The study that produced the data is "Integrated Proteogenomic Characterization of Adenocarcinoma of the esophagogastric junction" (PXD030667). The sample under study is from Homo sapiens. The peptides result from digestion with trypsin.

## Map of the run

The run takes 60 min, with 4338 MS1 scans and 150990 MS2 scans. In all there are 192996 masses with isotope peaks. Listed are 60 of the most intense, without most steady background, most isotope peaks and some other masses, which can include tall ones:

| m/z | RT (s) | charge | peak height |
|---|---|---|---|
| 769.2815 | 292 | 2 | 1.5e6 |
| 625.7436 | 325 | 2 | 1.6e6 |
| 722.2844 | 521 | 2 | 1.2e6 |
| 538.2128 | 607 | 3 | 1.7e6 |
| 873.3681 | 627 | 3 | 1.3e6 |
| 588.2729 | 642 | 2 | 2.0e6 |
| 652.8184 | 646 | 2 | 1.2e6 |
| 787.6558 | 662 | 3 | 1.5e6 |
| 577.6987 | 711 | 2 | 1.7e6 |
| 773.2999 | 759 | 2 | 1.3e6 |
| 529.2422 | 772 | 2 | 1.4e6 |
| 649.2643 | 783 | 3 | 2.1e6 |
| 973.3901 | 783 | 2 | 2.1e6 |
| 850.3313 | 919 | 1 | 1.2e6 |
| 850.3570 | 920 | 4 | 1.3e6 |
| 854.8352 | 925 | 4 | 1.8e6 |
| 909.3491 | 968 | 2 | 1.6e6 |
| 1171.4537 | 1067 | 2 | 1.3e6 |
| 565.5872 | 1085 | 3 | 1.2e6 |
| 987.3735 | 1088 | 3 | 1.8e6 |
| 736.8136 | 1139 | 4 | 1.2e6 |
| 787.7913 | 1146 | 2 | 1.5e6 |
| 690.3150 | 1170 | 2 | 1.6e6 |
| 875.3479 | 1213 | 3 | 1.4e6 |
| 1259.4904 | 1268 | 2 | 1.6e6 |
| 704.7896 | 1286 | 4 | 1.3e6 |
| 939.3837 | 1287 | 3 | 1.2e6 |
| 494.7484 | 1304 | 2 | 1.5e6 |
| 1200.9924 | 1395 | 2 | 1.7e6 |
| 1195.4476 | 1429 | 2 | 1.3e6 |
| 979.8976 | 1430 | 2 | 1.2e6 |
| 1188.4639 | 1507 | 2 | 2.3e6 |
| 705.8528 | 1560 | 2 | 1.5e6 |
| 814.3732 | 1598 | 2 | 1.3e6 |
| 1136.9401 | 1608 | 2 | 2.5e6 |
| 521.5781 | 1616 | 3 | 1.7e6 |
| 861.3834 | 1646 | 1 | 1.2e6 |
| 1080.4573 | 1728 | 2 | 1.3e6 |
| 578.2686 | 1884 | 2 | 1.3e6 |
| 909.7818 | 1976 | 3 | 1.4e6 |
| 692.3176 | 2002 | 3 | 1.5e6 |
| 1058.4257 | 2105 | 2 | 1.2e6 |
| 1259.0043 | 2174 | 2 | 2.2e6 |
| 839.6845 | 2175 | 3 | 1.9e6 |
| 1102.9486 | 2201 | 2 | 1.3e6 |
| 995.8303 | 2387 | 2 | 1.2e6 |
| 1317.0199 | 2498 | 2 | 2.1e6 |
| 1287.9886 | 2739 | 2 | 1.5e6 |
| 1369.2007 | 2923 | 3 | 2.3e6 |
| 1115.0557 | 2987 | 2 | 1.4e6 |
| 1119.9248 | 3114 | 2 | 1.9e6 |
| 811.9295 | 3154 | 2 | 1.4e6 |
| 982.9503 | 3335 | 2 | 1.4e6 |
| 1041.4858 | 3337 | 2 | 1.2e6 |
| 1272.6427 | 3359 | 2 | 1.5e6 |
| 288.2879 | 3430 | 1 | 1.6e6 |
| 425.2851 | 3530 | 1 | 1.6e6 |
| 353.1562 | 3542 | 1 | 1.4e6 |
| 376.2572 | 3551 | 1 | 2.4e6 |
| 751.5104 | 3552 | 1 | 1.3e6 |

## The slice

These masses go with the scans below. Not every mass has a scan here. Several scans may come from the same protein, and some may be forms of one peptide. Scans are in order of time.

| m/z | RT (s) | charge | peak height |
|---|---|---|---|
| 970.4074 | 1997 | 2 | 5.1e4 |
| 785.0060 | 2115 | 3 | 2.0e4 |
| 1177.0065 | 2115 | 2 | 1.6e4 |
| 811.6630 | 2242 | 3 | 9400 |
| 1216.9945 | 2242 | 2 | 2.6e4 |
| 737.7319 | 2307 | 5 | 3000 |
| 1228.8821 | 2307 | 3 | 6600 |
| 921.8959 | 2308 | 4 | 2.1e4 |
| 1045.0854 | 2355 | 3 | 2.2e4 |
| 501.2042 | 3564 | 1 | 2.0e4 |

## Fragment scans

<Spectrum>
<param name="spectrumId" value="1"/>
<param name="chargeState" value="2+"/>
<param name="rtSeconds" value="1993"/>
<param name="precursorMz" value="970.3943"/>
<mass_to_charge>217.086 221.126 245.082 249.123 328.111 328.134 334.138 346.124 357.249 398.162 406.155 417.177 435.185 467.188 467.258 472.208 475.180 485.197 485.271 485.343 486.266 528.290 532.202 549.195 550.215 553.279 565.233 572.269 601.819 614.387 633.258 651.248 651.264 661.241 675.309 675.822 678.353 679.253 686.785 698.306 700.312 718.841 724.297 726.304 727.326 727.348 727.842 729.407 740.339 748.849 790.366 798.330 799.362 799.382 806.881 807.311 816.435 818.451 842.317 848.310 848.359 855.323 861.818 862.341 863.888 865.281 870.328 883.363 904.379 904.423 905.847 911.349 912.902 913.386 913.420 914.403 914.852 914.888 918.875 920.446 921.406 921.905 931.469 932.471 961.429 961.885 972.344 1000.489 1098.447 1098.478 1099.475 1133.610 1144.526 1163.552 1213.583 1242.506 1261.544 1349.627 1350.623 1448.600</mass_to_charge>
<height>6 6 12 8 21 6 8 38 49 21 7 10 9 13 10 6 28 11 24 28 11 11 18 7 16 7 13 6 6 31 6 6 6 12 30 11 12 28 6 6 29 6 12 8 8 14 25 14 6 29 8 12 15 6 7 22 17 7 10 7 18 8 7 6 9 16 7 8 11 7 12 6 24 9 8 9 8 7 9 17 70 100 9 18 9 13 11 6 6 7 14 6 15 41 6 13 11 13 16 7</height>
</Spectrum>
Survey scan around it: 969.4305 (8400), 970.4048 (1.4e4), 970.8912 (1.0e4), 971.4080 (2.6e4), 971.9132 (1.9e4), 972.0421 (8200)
Peak annotations:
  217.086 a2
  221.126 int(TF-28)
  249.123 int(TF)
  328.111 b3-18
  334.138 int(FGE)
  346.124 b3
  357.249 y3
  435.185 int(ETFG)
  475.180 b4-18
  485.343 y4
  532.202 b5-18
  550.215 b5
  614.387 y5
  651.264 a6
  661.241 b6-18
  675.309 y12-98^2
  679.253 b6
  686.785 y11-18^2
  724.297 y12^2
  729.407 y6
  748.849 y13-98^2
  799.382 y14-98^2
  816.435 y7
  842.317 b7
  848.359 y14^2
  863.888 y15-98^2
  904.379 y15-17^2
  911.349 b8-98
  921.406 precursor-98^2
  921.905 precursor-98^2 iso1
  931.469 y8
  961.885 precursor-17^2
  1000.489 y9-98
  1098.478 y9
  1163.552 y10-98
  1261.544 y10
  1349.627 y12-98
  1350.623 y12-98 iso1
Match: DETFGEYS[Phospho]DSDEKPLK (almost certain, 99%)

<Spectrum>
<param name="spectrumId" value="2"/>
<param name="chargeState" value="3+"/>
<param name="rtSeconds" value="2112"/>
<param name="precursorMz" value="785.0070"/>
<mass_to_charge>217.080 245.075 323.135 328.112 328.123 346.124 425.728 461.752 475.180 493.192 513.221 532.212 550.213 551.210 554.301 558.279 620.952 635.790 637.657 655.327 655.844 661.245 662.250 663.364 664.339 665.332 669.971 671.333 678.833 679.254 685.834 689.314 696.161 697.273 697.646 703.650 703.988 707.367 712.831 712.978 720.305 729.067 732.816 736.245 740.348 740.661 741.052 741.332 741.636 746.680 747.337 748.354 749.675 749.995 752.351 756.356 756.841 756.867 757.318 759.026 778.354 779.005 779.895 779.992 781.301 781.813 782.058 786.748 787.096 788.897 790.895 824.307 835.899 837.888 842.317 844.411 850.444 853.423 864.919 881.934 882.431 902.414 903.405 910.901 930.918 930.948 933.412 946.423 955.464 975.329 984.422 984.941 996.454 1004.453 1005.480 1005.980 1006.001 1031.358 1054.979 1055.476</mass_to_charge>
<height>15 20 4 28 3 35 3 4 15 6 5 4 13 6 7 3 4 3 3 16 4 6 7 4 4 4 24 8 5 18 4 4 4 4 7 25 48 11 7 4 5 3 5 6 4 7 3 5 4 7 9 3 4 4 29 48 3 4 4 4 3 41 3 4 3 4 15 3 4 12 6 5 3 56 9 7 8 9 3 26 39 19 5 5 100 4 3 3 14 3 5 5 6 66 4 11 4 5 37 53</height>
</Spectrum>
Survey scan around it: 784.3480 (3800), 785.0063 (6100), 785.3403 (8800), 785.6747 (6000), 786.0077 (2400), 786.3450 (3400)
Compared with scan 1, this peptide measures about 413.23 Da heavier. The peaks in common include scan 1's b3, b5, b6 and b7. Shifted by that mass, divided by the ion's charge: that scan's y12^2 to 930.918 (y16^2 here), y14^2 to 1054.979 (y18^2 here).
Peak annotations:
  217.080 a2
  245.075 b2
  328.112 b3-18
  346.124 b3
  425.728 y7^2
  475.180 b4-18
  493.192 b4
  550.213 b5
  554.301 y9^2
  655.327 y11^2
  661.245 b6-18
  669.971 y17^3
  679.254 b6
  703.650 y18^3
  703.988 y18^3 iso1
  707.367 y13-98^2
  712.831 y12^2
  752.351 precursor-98^3
  756.356 y13^2
  779.005 precursor-18^3
  788.897 y14-98^2
  824.307 b7-18
  837.888 y14^2
  842.317 b7
  850.444 y7
  853.423 y15-98^2
  881.934 y16-98^2
  882.431 y16-98^2 iso1
  902.414 y15^2
  930.918 y16^2
  955.464 y17-98^2
  984.422 b18-98^2
  1004.453 y17^2
  1054.979 y18^2
  1055.476 y18^2 iso1
Match: DETFGEYSDSDEKPLKGS[Phospho]LR (highly likely, 95%)

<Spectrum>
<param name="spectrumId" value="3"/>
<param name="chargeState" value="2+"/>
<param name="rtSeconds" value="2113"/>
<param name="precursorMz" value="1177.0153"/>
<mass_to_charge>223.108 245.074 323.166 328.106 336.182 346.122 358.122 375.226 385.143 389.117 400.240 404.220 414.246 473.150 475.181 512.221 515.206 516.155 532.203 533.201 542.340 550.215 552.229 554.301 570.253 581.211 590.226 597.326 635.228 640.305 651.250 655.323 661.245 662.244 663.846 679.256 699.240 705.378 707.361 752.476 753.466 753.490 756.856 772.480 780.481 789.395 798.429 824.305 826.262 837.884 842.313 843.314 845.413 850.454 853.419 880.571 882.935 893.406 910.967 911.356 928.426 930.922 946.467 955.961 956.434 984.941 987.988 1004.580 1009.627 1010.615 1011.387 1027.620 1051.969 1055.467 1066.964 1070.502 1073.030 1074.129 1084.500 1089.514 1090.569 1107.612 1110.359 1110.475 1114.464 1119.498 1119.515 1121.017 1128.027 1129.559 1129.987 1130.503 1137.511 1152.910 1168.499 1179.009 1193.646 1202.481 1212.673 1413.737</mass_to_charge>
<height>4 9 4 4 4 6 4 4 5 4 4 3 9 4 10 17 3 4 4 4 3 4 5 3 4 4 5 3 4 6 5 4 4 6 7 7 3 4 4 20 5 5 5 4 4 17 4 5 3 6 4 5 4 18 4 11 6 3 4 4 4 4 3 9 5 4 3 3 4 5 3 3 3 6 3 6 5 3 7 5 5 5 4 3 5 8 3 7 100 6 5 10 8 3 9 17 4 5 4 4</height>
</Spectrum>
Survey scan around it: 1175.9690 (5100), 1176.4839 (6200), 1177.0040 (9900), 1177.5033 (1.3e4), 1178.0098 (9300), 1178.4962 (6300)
The same neutral mass as scan 2, at another charge and at about the same time. Recurring here: scan 2's b3, b5, b6, b7, y7, y11^2, y14^2 and y16^2.
Peak annotations:
  245.074 b2
  346.122 b3
  414.246 y4-98
  475.181 b4-18
  512.221 y4
  532.203 b5-18
  542.340 y5-98
  550.215 b5
  640.305 y5
  655.323 y11^2
  661.245 b6-18
  663.846 y12-98^2
  679.256 b6
  707.361 y13-98^2
  752.476 y7-98
  824.305 b7-18
  837.884 y14^2
  842.313 b7
  850.454 y7
  853.419 y15-98^2
  880.571 y8-98
  893.406 y15-18^2
  911.356 b8-18
  930.922 y16^2
  1009.627 y9-98
  1070.502 y19-98^2
  1090.569 y9-17
  1107.612 y9
  1110.475 y19-18^2
  1119.498 y19^2
  1128.027 precursor-98^2
  1168.499 precursor-17^2
  1413.737 y13-98
Match: DETFGEYSDSDEKPLKGS[Phospho]LR (almost certain, 99%)

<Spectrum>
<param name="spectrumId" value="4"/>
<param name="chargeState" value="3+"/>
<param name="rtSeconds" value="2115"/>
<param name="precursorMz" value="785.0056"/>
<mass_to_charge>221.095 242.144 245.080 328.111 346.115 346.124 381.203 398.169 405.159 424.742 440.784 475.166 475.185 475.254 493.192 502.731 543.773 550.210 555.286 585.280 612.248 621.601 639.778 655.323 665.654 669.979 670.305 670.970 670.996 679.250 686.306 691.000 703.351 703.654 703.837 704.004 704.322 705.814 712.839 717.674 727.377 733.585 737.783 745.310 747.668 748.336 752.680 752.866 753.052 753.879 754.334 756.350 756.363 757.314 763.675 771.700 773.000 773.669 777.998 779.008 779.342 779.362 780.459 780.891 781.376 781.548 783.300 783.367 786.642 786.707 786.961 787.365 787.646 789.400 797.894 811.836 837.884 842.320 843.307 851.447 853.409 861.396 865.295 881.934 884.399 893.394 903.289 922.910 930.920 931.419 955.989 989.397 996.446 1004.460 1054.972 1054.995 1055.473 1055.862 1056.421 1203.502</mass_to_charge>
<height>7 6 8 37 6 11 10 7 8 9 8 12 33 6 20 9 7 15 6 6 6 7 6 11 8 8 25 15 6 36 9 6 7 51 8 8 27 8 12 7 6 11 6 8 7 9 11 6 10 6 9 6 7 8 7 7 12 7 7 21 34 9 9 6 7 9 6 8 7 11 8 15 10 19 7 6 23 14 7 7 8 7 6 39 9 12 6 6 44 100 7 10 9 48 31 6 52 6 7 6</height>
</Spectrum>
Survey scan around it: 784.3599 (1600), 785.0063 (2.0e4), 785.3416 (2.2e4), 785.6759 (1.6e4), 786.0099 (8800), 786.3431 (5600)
Same precursor as scan 2 and at about the same time. Shared peaks include scan 2's y11^2, y12^2, y13^2, y14^2, y16^2, y17^2, y18^2 and y18^3.
Peak annotations:
  245.080 b2
  328.111 b3-18
  346.124 b3
  440.784 y8-98^2
  475.185 b4-18
  493.192 b4
  550.210 b5
  655.323 y11^2
  679.250 b6
  703.654 y18^3
  703.837 y12-18^2
  704.322 y12-17^2
  712.839 y12^2
  756.363 y13^2
  779.008 precursor-18^3
  779.342 precursor-17^3
  837.884 y14^2
  842.320 b7
  853.409 y15-98^2
  881.934 y16-98^2
  893.394 y15-18^2
  930.920 y16^2
  1004.460 y17^2
  1054.972 y18^2
  1055.473 y18^2 iso1
Match: DETFGEYSDSDEKPLKGS[Phospho]LR (about even, 55%); DETFGEYSDS[Phospho]DEKPLKGSLR (less likely, 35%)
Positional isomers that this scan does not fully resolve.

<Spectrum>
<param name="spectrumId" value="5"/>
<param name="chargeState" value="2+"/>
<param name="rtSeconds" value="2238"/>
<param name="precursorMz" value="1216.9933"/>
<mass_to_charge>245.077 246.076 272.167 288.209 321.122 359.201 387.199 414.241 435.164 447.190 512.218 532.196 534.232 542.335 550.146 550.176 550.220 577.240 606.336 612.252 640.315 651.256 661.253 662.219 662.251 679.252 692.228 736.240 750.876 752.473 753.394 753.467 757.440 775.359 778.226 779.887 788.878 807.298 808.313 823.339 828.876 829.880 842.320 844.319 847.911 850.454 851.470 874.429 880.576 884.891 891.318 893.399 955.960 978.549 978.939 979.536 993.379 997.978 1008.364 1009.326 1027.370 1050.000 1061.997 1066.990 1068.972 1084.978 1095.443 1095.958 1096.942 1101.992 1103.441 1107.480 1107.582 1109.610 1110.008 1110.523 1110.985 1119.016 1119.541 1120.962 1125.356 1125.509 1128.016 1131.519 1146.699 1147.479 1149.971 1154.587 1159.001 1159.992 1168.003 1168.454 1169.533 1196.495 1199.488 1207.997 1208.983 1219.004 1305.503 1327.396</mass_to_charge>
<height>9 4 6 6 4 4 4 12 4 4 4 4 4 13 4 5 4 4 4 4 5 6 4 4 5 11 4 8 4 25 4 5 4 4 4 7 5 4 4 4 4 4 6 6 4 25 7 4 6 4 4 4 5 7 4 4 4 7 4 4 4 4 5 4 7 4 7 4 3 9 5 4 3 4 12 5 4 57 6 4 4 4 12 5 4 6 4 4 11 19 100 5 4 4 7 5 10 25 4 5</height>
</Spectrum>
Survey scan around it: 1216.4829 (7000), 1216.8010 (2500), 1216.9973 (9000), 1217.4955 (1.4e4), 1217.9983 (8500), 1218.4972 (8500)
Against scan 3, this peptide measures about 79.96 Da heavier. The peaks in common include scan 3's b2, b5, b6, b7, y4, y5 and y7.
Peak annotations:
  245.077 b2
  288.209 y2
  414.241 y4-98
  512.218 y4
  532.196 b5-18
  542.335 y5-98
  550.220 b5
  606.336 y11-98^2
  640.315 y5
  661.253 b6-18
  679.252 b6
  752.473 y7-98
  753.394 y6
  828.876 y14-98^2
  842.320 b7
  850.454 y7
  880.576 y8-98
  893.399 y15-98^2
  978.549 y8
  1009.326 b8
  1107.582 y9
  1168.003 precursor-98^2
  1207.997 precursor-18^2
Match: DETFGEYS[Phospho]DSDEKPLKGS[Phospho]LR (more likely than not, 75%); DETFGEYSDS[Phospho]DEKPLKGS[Phospho]LR (less likely, 15%); DETFGEY[Phospho]SDSDEKPLKGS[Phospho]LR (less likely, 5%)
Positional isomers that this scan does not fully resolve.

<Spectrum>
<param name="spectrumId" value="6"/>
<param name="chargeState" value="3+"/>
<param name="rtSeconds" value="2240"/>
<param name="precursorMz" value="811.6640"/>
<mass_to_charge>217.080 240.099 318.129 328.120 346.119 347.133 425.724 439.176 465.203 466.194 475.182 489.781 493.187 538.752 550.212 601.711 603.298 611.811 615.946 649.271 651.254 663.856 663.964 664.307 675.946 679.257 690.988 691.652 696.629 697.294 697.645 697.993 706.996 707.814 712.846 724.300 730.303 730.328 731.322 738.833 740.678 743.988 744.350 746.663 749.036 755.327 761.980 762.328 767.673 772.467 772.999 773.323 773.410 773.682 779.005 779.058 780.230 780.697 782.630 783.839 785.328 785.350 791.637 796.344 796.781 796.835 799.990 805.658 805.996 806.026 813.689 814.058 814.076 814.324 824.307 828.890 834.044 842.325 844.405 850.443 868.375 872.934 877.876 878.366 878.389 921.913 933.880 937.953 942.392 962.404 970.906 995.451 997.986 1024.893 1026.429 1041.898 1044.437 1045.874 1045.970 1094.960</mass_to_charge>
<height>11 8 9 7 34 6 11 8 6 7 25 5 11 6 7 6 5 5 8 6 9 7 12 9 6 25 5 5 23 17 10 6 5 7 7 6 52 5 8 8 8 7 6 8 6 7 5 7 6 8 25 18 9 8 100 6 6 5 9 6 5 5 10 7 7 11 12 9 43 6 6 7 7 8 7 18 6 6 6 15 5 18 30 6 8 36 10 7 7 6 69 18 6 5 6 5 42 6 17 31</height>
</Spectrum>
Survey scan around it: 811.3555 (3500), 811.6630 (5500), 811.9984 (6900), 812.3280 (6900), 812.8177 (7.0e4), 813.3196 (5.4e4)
Relative to scan 3, this peptide measures about 79.95 Da heavier. The peaks in common include that scan's b3, b5, b6, b7 and y7. Moved by the same mass, divided by the ion's charge: scan 3's y14^2 to 877.876, y16^2 to 970.906.
Peak annotations:
  217.080 a2
  318.129 a3
  328.120 b3-18
  346.119 b3
  425.724 y7^2
  475.182 b4-18
  489.781 y8^2
  493.187 b4
  550.212 b5
  603.298 y10-17^2
  611.811 y10^2
  663.856 y12-98^2
  679.257 b6
  696.629 y17^3
  712.846 y12^2
  773.323 y19^3
  779.005 precursor-98^3
  796.344 y13^2
  805.658 precursor-18^3
  805.996 precursor-17^3
  814.324 a7
  824.307 b7-18
  828.890 y14-98^2
  842.325 b7
  850.443 y7
  877.876 y14^2
  921.913 y16-98^2
  933.880 y15-17^2
  942.392 y15^2
  962.404 y16-17^2
  970.906 y16^2
  995.451 y17-98^2
  1044.437 y17^2
  1045.970 y18-98^2
  1094.960 y18^2
Match: DETFGEYS[Phospho]DSDEKPLKGS[Phospho]LR (more likely than not, 75%); DETFGEYSDS[Phospho]DEKPLKGS[Phospho]LR (less likely, 10%); DETFGEY[Phospho]SDSDEKPLKGS[Phospho]LR (less likely, 10%)
Positional isomers that this scan does not fully resolve.

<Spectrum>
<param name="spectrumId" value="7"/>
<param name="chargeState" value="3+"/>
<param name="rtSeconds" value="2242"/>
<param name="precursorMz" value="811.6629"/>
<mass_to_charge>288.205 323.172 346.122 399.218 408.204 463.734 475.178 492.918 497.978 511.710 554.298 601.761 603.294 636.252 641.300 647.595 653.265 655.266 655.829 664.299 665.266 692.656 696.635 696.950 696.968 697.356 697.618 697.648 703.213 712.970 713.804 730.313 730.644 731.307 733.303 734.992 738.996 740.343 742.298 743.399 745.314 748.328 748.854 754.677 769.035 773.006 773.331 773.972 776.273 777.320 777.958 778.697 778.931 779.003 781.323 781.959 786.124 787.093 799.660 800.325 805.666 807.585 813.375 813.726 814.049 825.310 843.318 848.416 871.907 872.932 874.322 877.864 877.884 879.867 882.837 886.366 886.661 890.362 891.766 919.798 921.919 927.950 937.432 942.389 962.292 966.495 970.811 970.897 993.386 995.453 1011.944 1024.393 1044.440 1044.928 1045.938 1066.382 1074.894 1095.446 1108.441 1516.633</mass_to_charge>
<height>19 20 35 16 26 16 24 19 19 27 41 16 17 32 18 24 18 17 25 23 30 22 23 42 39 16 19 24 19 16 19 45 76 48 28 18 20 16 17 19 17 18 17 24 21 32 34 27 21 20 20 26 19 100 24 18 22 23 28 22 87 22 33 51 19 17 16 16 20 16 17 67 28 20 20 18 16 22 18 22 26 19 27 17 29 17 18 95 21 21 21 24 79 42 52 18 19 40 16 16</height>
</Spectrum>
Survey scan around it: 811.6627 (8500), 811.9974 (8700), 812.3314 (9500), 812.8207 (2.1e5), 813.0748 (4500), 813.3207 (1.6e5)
Peak annotations:
  288.205 y2
  346.122 b3
  475.178 b4-18
  554.298 y9^2
  603.294 y10-17^2
  779.003 precursor-98^3
  805.666 precursor-18^3
  877.864 y14^2
  921.919 y16-98^2
  942.389 y15^2
  970.897 y16^2
  995.453 y17-98^2
  1024.393 b18-98^2
  1044.440 y17^2
Match: DETFGEY[Phospho]SDSDEKPLKGS[Phospho]LR (about even, 45%); DETFGEYS[Phospho]DSDEKPLKGS[Phospho]LR (less likely, 15%); DETFGEYSDS[Phospho]DEKPLKGS[Phospho]LR (less likely, 10%); DETFGEYS[Phospho]DS[Phospho]DEKPLKGSLR (less likely, 5%); something unlisted (less likely, 25%)
Positional isomers that this scan does not fully resolve.

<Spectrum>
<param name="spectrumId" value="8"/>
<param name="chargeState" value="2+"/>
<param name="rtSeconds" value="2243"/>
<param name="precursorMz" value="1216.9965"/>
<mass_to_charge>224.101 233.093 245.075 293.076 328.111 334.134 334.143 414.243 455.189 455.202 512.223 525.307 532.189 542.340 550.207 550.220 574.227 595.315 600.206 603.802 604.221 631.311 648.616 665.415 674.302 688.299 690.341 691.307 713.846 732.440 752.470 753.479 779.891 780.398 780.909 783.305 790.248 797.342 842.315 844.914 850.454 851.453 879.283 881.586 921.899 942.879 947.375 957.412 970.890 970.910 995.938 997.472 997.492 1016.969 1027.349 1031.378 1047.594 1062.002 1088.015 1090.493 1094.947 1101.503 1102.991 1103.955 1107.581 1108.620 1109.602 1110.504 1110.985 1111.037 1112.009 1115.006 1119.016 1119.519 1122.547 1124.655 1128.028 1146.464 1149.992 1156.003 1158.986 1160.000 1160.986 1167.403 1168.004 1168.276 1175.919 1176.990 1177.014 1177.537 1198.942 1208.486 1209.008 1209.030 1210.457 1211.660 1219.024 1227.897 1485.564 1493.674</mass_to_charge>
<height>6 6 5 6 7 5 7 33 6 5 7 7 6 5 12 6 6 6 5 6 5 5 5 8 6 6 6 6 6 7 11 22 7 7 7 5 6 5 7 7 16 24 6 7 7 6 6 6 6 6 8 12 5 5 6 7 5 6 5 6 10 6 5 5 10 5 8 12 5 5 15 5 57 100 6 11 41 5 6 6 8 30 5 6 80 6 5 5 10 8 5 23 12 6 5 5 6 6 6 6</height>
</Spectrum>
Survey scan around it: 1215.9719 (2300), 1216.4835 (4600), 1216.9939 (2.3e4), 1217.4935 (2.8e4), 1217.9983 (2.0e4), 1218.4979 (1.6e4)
Peak annotations:
  245.075 b2
  328.111 b3-18
  414.243 y4-98
  455.202 y3
  512.223 y4
  542.340 y5-98
  550.220 b5
  752.470 y7-98
  842.315 b7
  850.454 y7
  921.899 y16-98^2
  970.910 y16^2
  1094.947 y18^2
  1107.581 y9
  1110.504 y19-98^2
  1124.655 y10-98
  1168.004 precursor-98^2
  1208.486 precursor-17^2
  1211.660 y11-98
  1485.564 b13-98
  1493.674 y13-98
Match: DETFGEYS[Phospho]DSDEKPLKGS[Phospho]LR (about even, 45%); DETFGEYSDS[Phospho]DEKPLKGS[Phospho]LR (about even, 45%); DETFGEY[Phospho]SDSDEKPLKGS[Phospho]LR (less likely, 5%)
Positional isomers that this scan does not fully resolve.

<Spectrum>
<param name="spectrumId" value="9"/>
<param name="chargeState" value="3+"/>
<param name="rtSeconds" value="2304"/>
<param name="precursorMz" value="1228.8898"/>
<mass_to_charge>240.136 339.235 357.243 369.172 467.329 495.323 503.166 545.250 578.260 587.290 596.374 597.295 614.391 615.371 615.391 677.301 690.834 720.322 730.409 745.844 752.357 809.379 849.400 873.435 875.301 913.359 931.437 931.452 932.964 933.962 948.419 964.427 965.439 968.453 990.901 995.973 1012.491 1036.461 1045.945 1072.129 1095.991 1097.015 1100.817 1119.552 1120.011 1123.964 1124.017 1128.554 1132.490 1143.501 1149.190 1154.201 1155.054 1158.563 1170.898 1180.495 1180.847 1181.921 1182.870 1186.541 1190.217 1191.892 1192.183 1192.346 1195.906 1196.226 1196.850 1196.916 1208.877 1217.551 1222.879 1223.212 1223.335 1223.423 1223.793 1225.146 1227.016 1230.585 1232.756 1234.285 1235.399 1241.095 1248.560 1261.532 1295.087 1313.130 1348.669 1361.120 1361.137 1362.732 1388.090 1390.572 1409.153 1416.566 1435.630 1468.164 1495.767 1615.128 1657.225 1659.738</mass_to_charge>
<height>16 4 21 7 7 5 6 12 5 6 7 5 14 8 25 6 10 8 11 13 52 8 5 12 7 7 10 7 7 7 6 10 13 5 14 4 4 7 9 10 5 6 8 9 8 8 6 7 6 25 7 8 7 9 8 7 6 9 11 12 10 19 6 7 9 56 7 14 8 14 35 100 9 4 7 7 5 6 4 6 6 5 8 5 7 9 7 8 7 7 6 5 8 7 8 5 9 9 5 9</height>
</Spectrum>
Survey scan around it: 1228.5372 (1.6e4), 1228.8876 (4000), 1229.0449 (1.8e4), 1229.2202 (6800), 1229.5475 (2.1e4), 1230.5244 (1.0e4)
Relative to scan 1, this peptide measures about 1744.87 Da heavier. Shared peaks include that scan's y3, y5 and y10.
Peak annotations:
  240.136 b2-18
  339.235 y3-18
  357.243 y3
  369.172 b3-18
  467.329 y4-18
  596.374 y5-18
  597.295 b5-18
  614.391 y5
  752.357 b6
  809.379 b14^2
  849.400 b7
  873.435 b15^2
  964.427 b8
  1119.552 b19^2
  1196.226 precursor-98^3
  1222.879 precursor-18^3
  1223.212 precursor-17^3
  1261.532 y10
  1361.120 y23^2
  1390.572 y11
Match: EKEDLHPDPEIQSVKDETFGEY[Phospho]SDSDEKPLK (more likely than not, 80%); EKEDLHPDPEIQSVKDETFGEYS[Phospho]DSDEKPLK (less likely, 5%); something unlisted (less likely, 15%)
Positional isomers that this scan does not fully resolve.

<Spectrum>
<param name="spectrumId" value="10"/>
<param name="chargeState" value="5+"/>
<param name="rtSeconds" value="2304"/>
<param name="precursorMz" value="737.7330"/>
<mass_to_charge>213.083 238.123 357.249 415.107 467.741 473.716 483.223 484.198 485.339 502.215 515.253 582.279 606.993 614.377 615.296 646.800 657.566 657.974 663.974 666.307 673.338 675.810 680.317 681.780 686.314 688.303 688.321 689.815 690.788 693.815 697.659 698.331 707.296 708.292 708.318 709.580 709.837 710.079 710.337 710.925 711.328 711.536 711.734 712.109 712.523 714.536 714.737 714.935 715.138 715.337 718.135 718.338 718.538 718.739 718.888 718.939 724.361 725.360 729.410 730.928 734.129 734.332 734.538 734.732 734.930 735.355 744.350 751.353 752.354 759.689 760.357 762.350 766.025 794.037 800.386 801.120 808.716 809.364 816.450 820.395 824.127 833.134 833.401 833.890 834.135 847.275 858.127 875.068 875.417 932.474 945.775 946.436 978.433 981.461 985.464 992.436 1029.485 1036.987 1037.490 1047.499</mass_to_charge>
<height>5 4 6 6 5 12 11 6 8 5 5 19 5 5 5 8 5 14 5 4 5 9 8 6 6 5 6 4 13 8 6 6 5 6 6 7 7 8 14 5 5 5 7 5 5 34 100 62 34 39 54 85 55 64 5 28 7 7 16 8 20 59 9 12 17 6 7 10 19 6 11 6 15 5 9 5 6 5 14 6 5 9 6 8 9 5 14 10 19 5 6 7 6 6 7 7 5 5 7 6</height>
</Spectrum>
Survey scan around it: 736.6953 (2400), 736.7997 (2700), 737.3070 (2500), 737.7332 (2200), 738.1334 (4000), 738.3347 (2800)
Relative to scan 1, the neutral mass is about 1744.85 Da heavier. Shared peaks include that scan's y3, y4, y5, y6 and y7.
Peak annotations:
  357.249 y3
  473.716 b8-18^2
  484.198 b4-18
  485.339 y4
  502.215 b4
  582.279 y10-98^2
  614.377 y5
  615.296 b5
  646.800 y11-98^2
  663.974 b17^3
  680.317 int(PDPEIQ)
  697.659 b18^3
  718.135 precursor-98^5
  718.338 precursor-98^5 iso1
  718.538 precursor-98^5 iso2
  718.739 precursor-98^5 iso3
  724.361 a6
  729.410 y6
  734.129 precursor-18^5
  734.332 precursor-17^5
  734.538 precursor-17^5 iso1
  751.353 b13-17^2
  752.354 b6
  800.386 b14-18^2
  808.716 b21^3
  816.450 y7
  946.436 b8-18
  978.433 y25^3
  985.464 y17-98^2
  1036.987 b18-18^2
  1037.490 b18-17^2
Match: EKEDLHPDPEIQSVKDETFGEYS[Phospho]DSDEKPLK (about even, 60%); EKEDLHPDPEIQSVKDETFGEY[Phospho]SDSDEKPLK (less likely, 15%); EKEDLHPDPEIQS[Phospho]VKDETFGEYSDSDEKPLK (less likely, 5%); something unlisted (less likely, 20%)
Positional isomers that this scan does not fully resolve.

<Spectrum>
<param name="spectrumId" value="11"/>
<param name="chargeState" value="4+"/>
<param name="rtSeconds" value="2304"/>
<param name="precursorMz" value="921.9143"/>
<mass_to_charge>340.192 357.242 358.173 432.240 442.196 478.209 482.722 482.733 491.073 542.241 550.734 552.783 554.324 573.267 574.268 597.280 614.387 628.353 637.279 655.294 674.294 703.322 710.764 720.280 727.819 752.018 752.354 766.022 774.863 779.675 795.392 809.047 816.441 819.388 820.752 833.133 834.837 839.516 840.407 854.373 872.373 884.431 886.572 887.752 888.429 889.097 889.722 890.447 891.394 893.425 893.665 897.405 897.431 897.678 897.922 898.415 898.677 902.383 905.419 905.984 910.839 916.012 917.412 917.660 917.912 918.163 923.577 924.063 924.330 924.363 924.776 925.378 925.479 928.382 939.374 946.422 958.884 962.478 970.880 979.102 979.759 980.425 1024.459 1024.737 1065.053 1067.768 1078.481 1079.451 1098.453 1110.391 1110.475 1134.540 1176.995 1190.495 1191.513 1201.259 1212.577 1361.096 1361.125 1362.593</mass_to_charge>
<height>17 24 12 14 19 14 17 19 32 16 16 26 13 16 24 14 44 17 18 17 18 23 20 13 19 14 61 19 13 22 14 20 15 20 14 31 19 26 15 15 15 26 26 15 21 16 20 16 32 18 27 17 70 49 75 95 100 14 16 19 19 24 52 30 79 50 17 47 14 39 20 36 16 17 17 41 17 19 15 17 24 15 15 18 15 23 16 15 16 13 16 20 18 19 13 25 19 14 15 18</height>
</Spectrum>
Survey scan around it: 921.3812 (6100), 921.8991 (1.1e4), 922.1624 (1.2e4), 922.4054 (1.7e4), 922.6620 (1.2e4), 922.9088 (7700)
Peak annotations:
  482.722 b8^2
  597.280 b5-18
  614.387 y5
  752.354 b6
  816.441 y7
  889.722 b22^3
  897.431 precursor-98^4
  897.678 precursor-98^4 iso1
  897.922 precursor-98^4 iso2
  917.412 precursor-18^4
  917.660 precursor-17^4
  917.912 precursor-17^4 iso1
  918.163 precursor-17^4 iso2
  946.422 b8-18
  1191.513 y20^2
  1212.577 b21^2
  1361.125 y23^2
Match: EKEDLHPDPEIQSVKDETFGEY[Phospho]SDSDEKPLK (about even, 60%); something unlisted (about even, 40%)

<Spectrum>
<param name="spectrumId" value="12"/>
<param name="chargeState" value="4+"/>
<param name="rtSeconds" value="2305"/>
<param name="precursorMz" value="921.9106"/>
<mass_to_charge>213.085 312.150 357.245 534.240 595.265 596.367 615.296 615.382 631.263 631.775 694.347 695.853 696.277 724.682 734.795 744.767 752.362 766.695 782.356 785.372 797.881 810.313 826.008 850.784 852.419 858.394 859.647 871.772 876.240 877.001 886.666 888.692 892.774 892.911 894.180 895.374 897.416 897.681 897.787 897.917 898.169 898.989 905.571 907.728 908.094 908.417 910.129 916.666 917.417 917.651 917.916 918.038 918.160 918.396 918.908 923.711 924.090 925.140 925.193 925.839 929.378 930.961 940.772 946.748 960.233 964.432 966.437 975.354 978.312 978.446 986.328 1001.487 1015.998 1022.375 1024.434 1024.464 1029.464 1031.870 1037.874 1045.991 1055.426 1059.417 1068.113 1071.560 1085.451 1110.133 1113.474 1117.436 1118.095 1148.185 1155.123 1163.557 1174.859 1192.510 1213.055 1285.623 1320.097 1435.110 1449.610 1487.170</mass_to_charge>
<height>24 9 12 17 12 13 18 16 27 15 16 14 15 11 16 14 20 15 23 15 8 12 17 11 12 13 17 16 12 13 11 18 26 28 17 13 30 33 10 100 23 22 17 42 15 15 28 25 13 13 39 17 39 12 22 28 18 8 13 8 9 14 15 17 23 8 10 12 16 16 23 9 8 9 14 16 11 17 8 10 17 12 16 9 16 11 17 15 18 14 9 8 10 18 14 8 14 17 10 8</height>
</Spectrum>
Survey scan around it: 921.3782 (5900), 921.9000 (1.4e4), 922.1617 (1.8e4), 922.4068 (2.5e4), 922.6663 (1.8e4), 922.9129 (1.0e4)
Peak annotations:
  357.245 y3
  596.367 y5-18
  615.296 b5
  631.263 y10^2
  752.362 b6
  897.416 precursor-98^4
  907.728 y23^3
  917.417 precursor-18^4
  917.651 precursor-17^4
  930.961 b16^2
  964.432 b8
  978.446 y25^3
  1001.487 y9-17
  1024.434 b26^3
  1045.991 b18^2
  1110.133 b28^3
  1285.623 b11-18
  1435.110 b24^2
Match: EKEDLHPDPEIQSVKDETFGEY[Phospho]SDSDEKPLK (about even, 55%); EKEDLHPDPEIQSVKDETFGEYS[Phospho]DSDEKPLK (less likely, 20%); EKEDLHPDPEIQSVKDETFGEYSDS[Phospho]DEKPLK (less likely, 15%)
Positional isomers that this scan does not fully resolve.

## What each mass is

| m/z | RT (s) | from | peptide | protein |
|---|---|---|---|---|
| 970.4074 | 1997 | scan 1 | DETFGEYS[Phospho]DSDEKPLK | CHL1 |
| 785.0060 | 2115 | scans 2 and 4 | DETFGEYSDSDEKPLKGS[Phospho]LR | CHL1 |
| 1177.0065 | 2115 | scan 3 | DETFGEYSDSDEKPLKGS[Phospho]LR | CHL1 |
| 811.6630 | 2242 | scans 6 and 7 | DETFGEYS[Phospho]DSDEKPLKGS[Phospho]LR (site uncertain) | CHL1 |
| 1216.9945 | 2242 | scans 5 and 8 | DETFGEYS[Phospho]DSDEKPLKGS[Phospho]LR (site uncertain) | CHL1 |
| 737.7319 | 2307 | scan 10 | EKEDLHPDPEIQSVKDETFGEYS[Phospho]DSDEKPLK (site uncertain) | CHL1 |
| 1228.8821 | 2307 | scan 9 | EKEDLHPDPEIQSVKDETFGEY[Phospho]SDSDEKPLK (site uncertain) | CHL1 |
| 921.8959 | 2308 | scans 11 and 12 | EKEDLHPDPEIQSVKDETFGEY[Phospho]SDSDEKPLK (uncertain) | CHL1, if the peptide is right |
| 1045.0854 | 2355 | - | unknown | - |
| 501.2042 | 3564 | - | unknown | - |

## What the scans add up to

- Scans 1, 2, 3, 4, 5, 6, 8, 9, 10 and 12: 3 peptides of Neural cell adhesion molecule L1-like protein (CHL1, O00533). These scans cover residues 1115-1149 of its 1208 residues. Scans 7 and 11 may belong here too.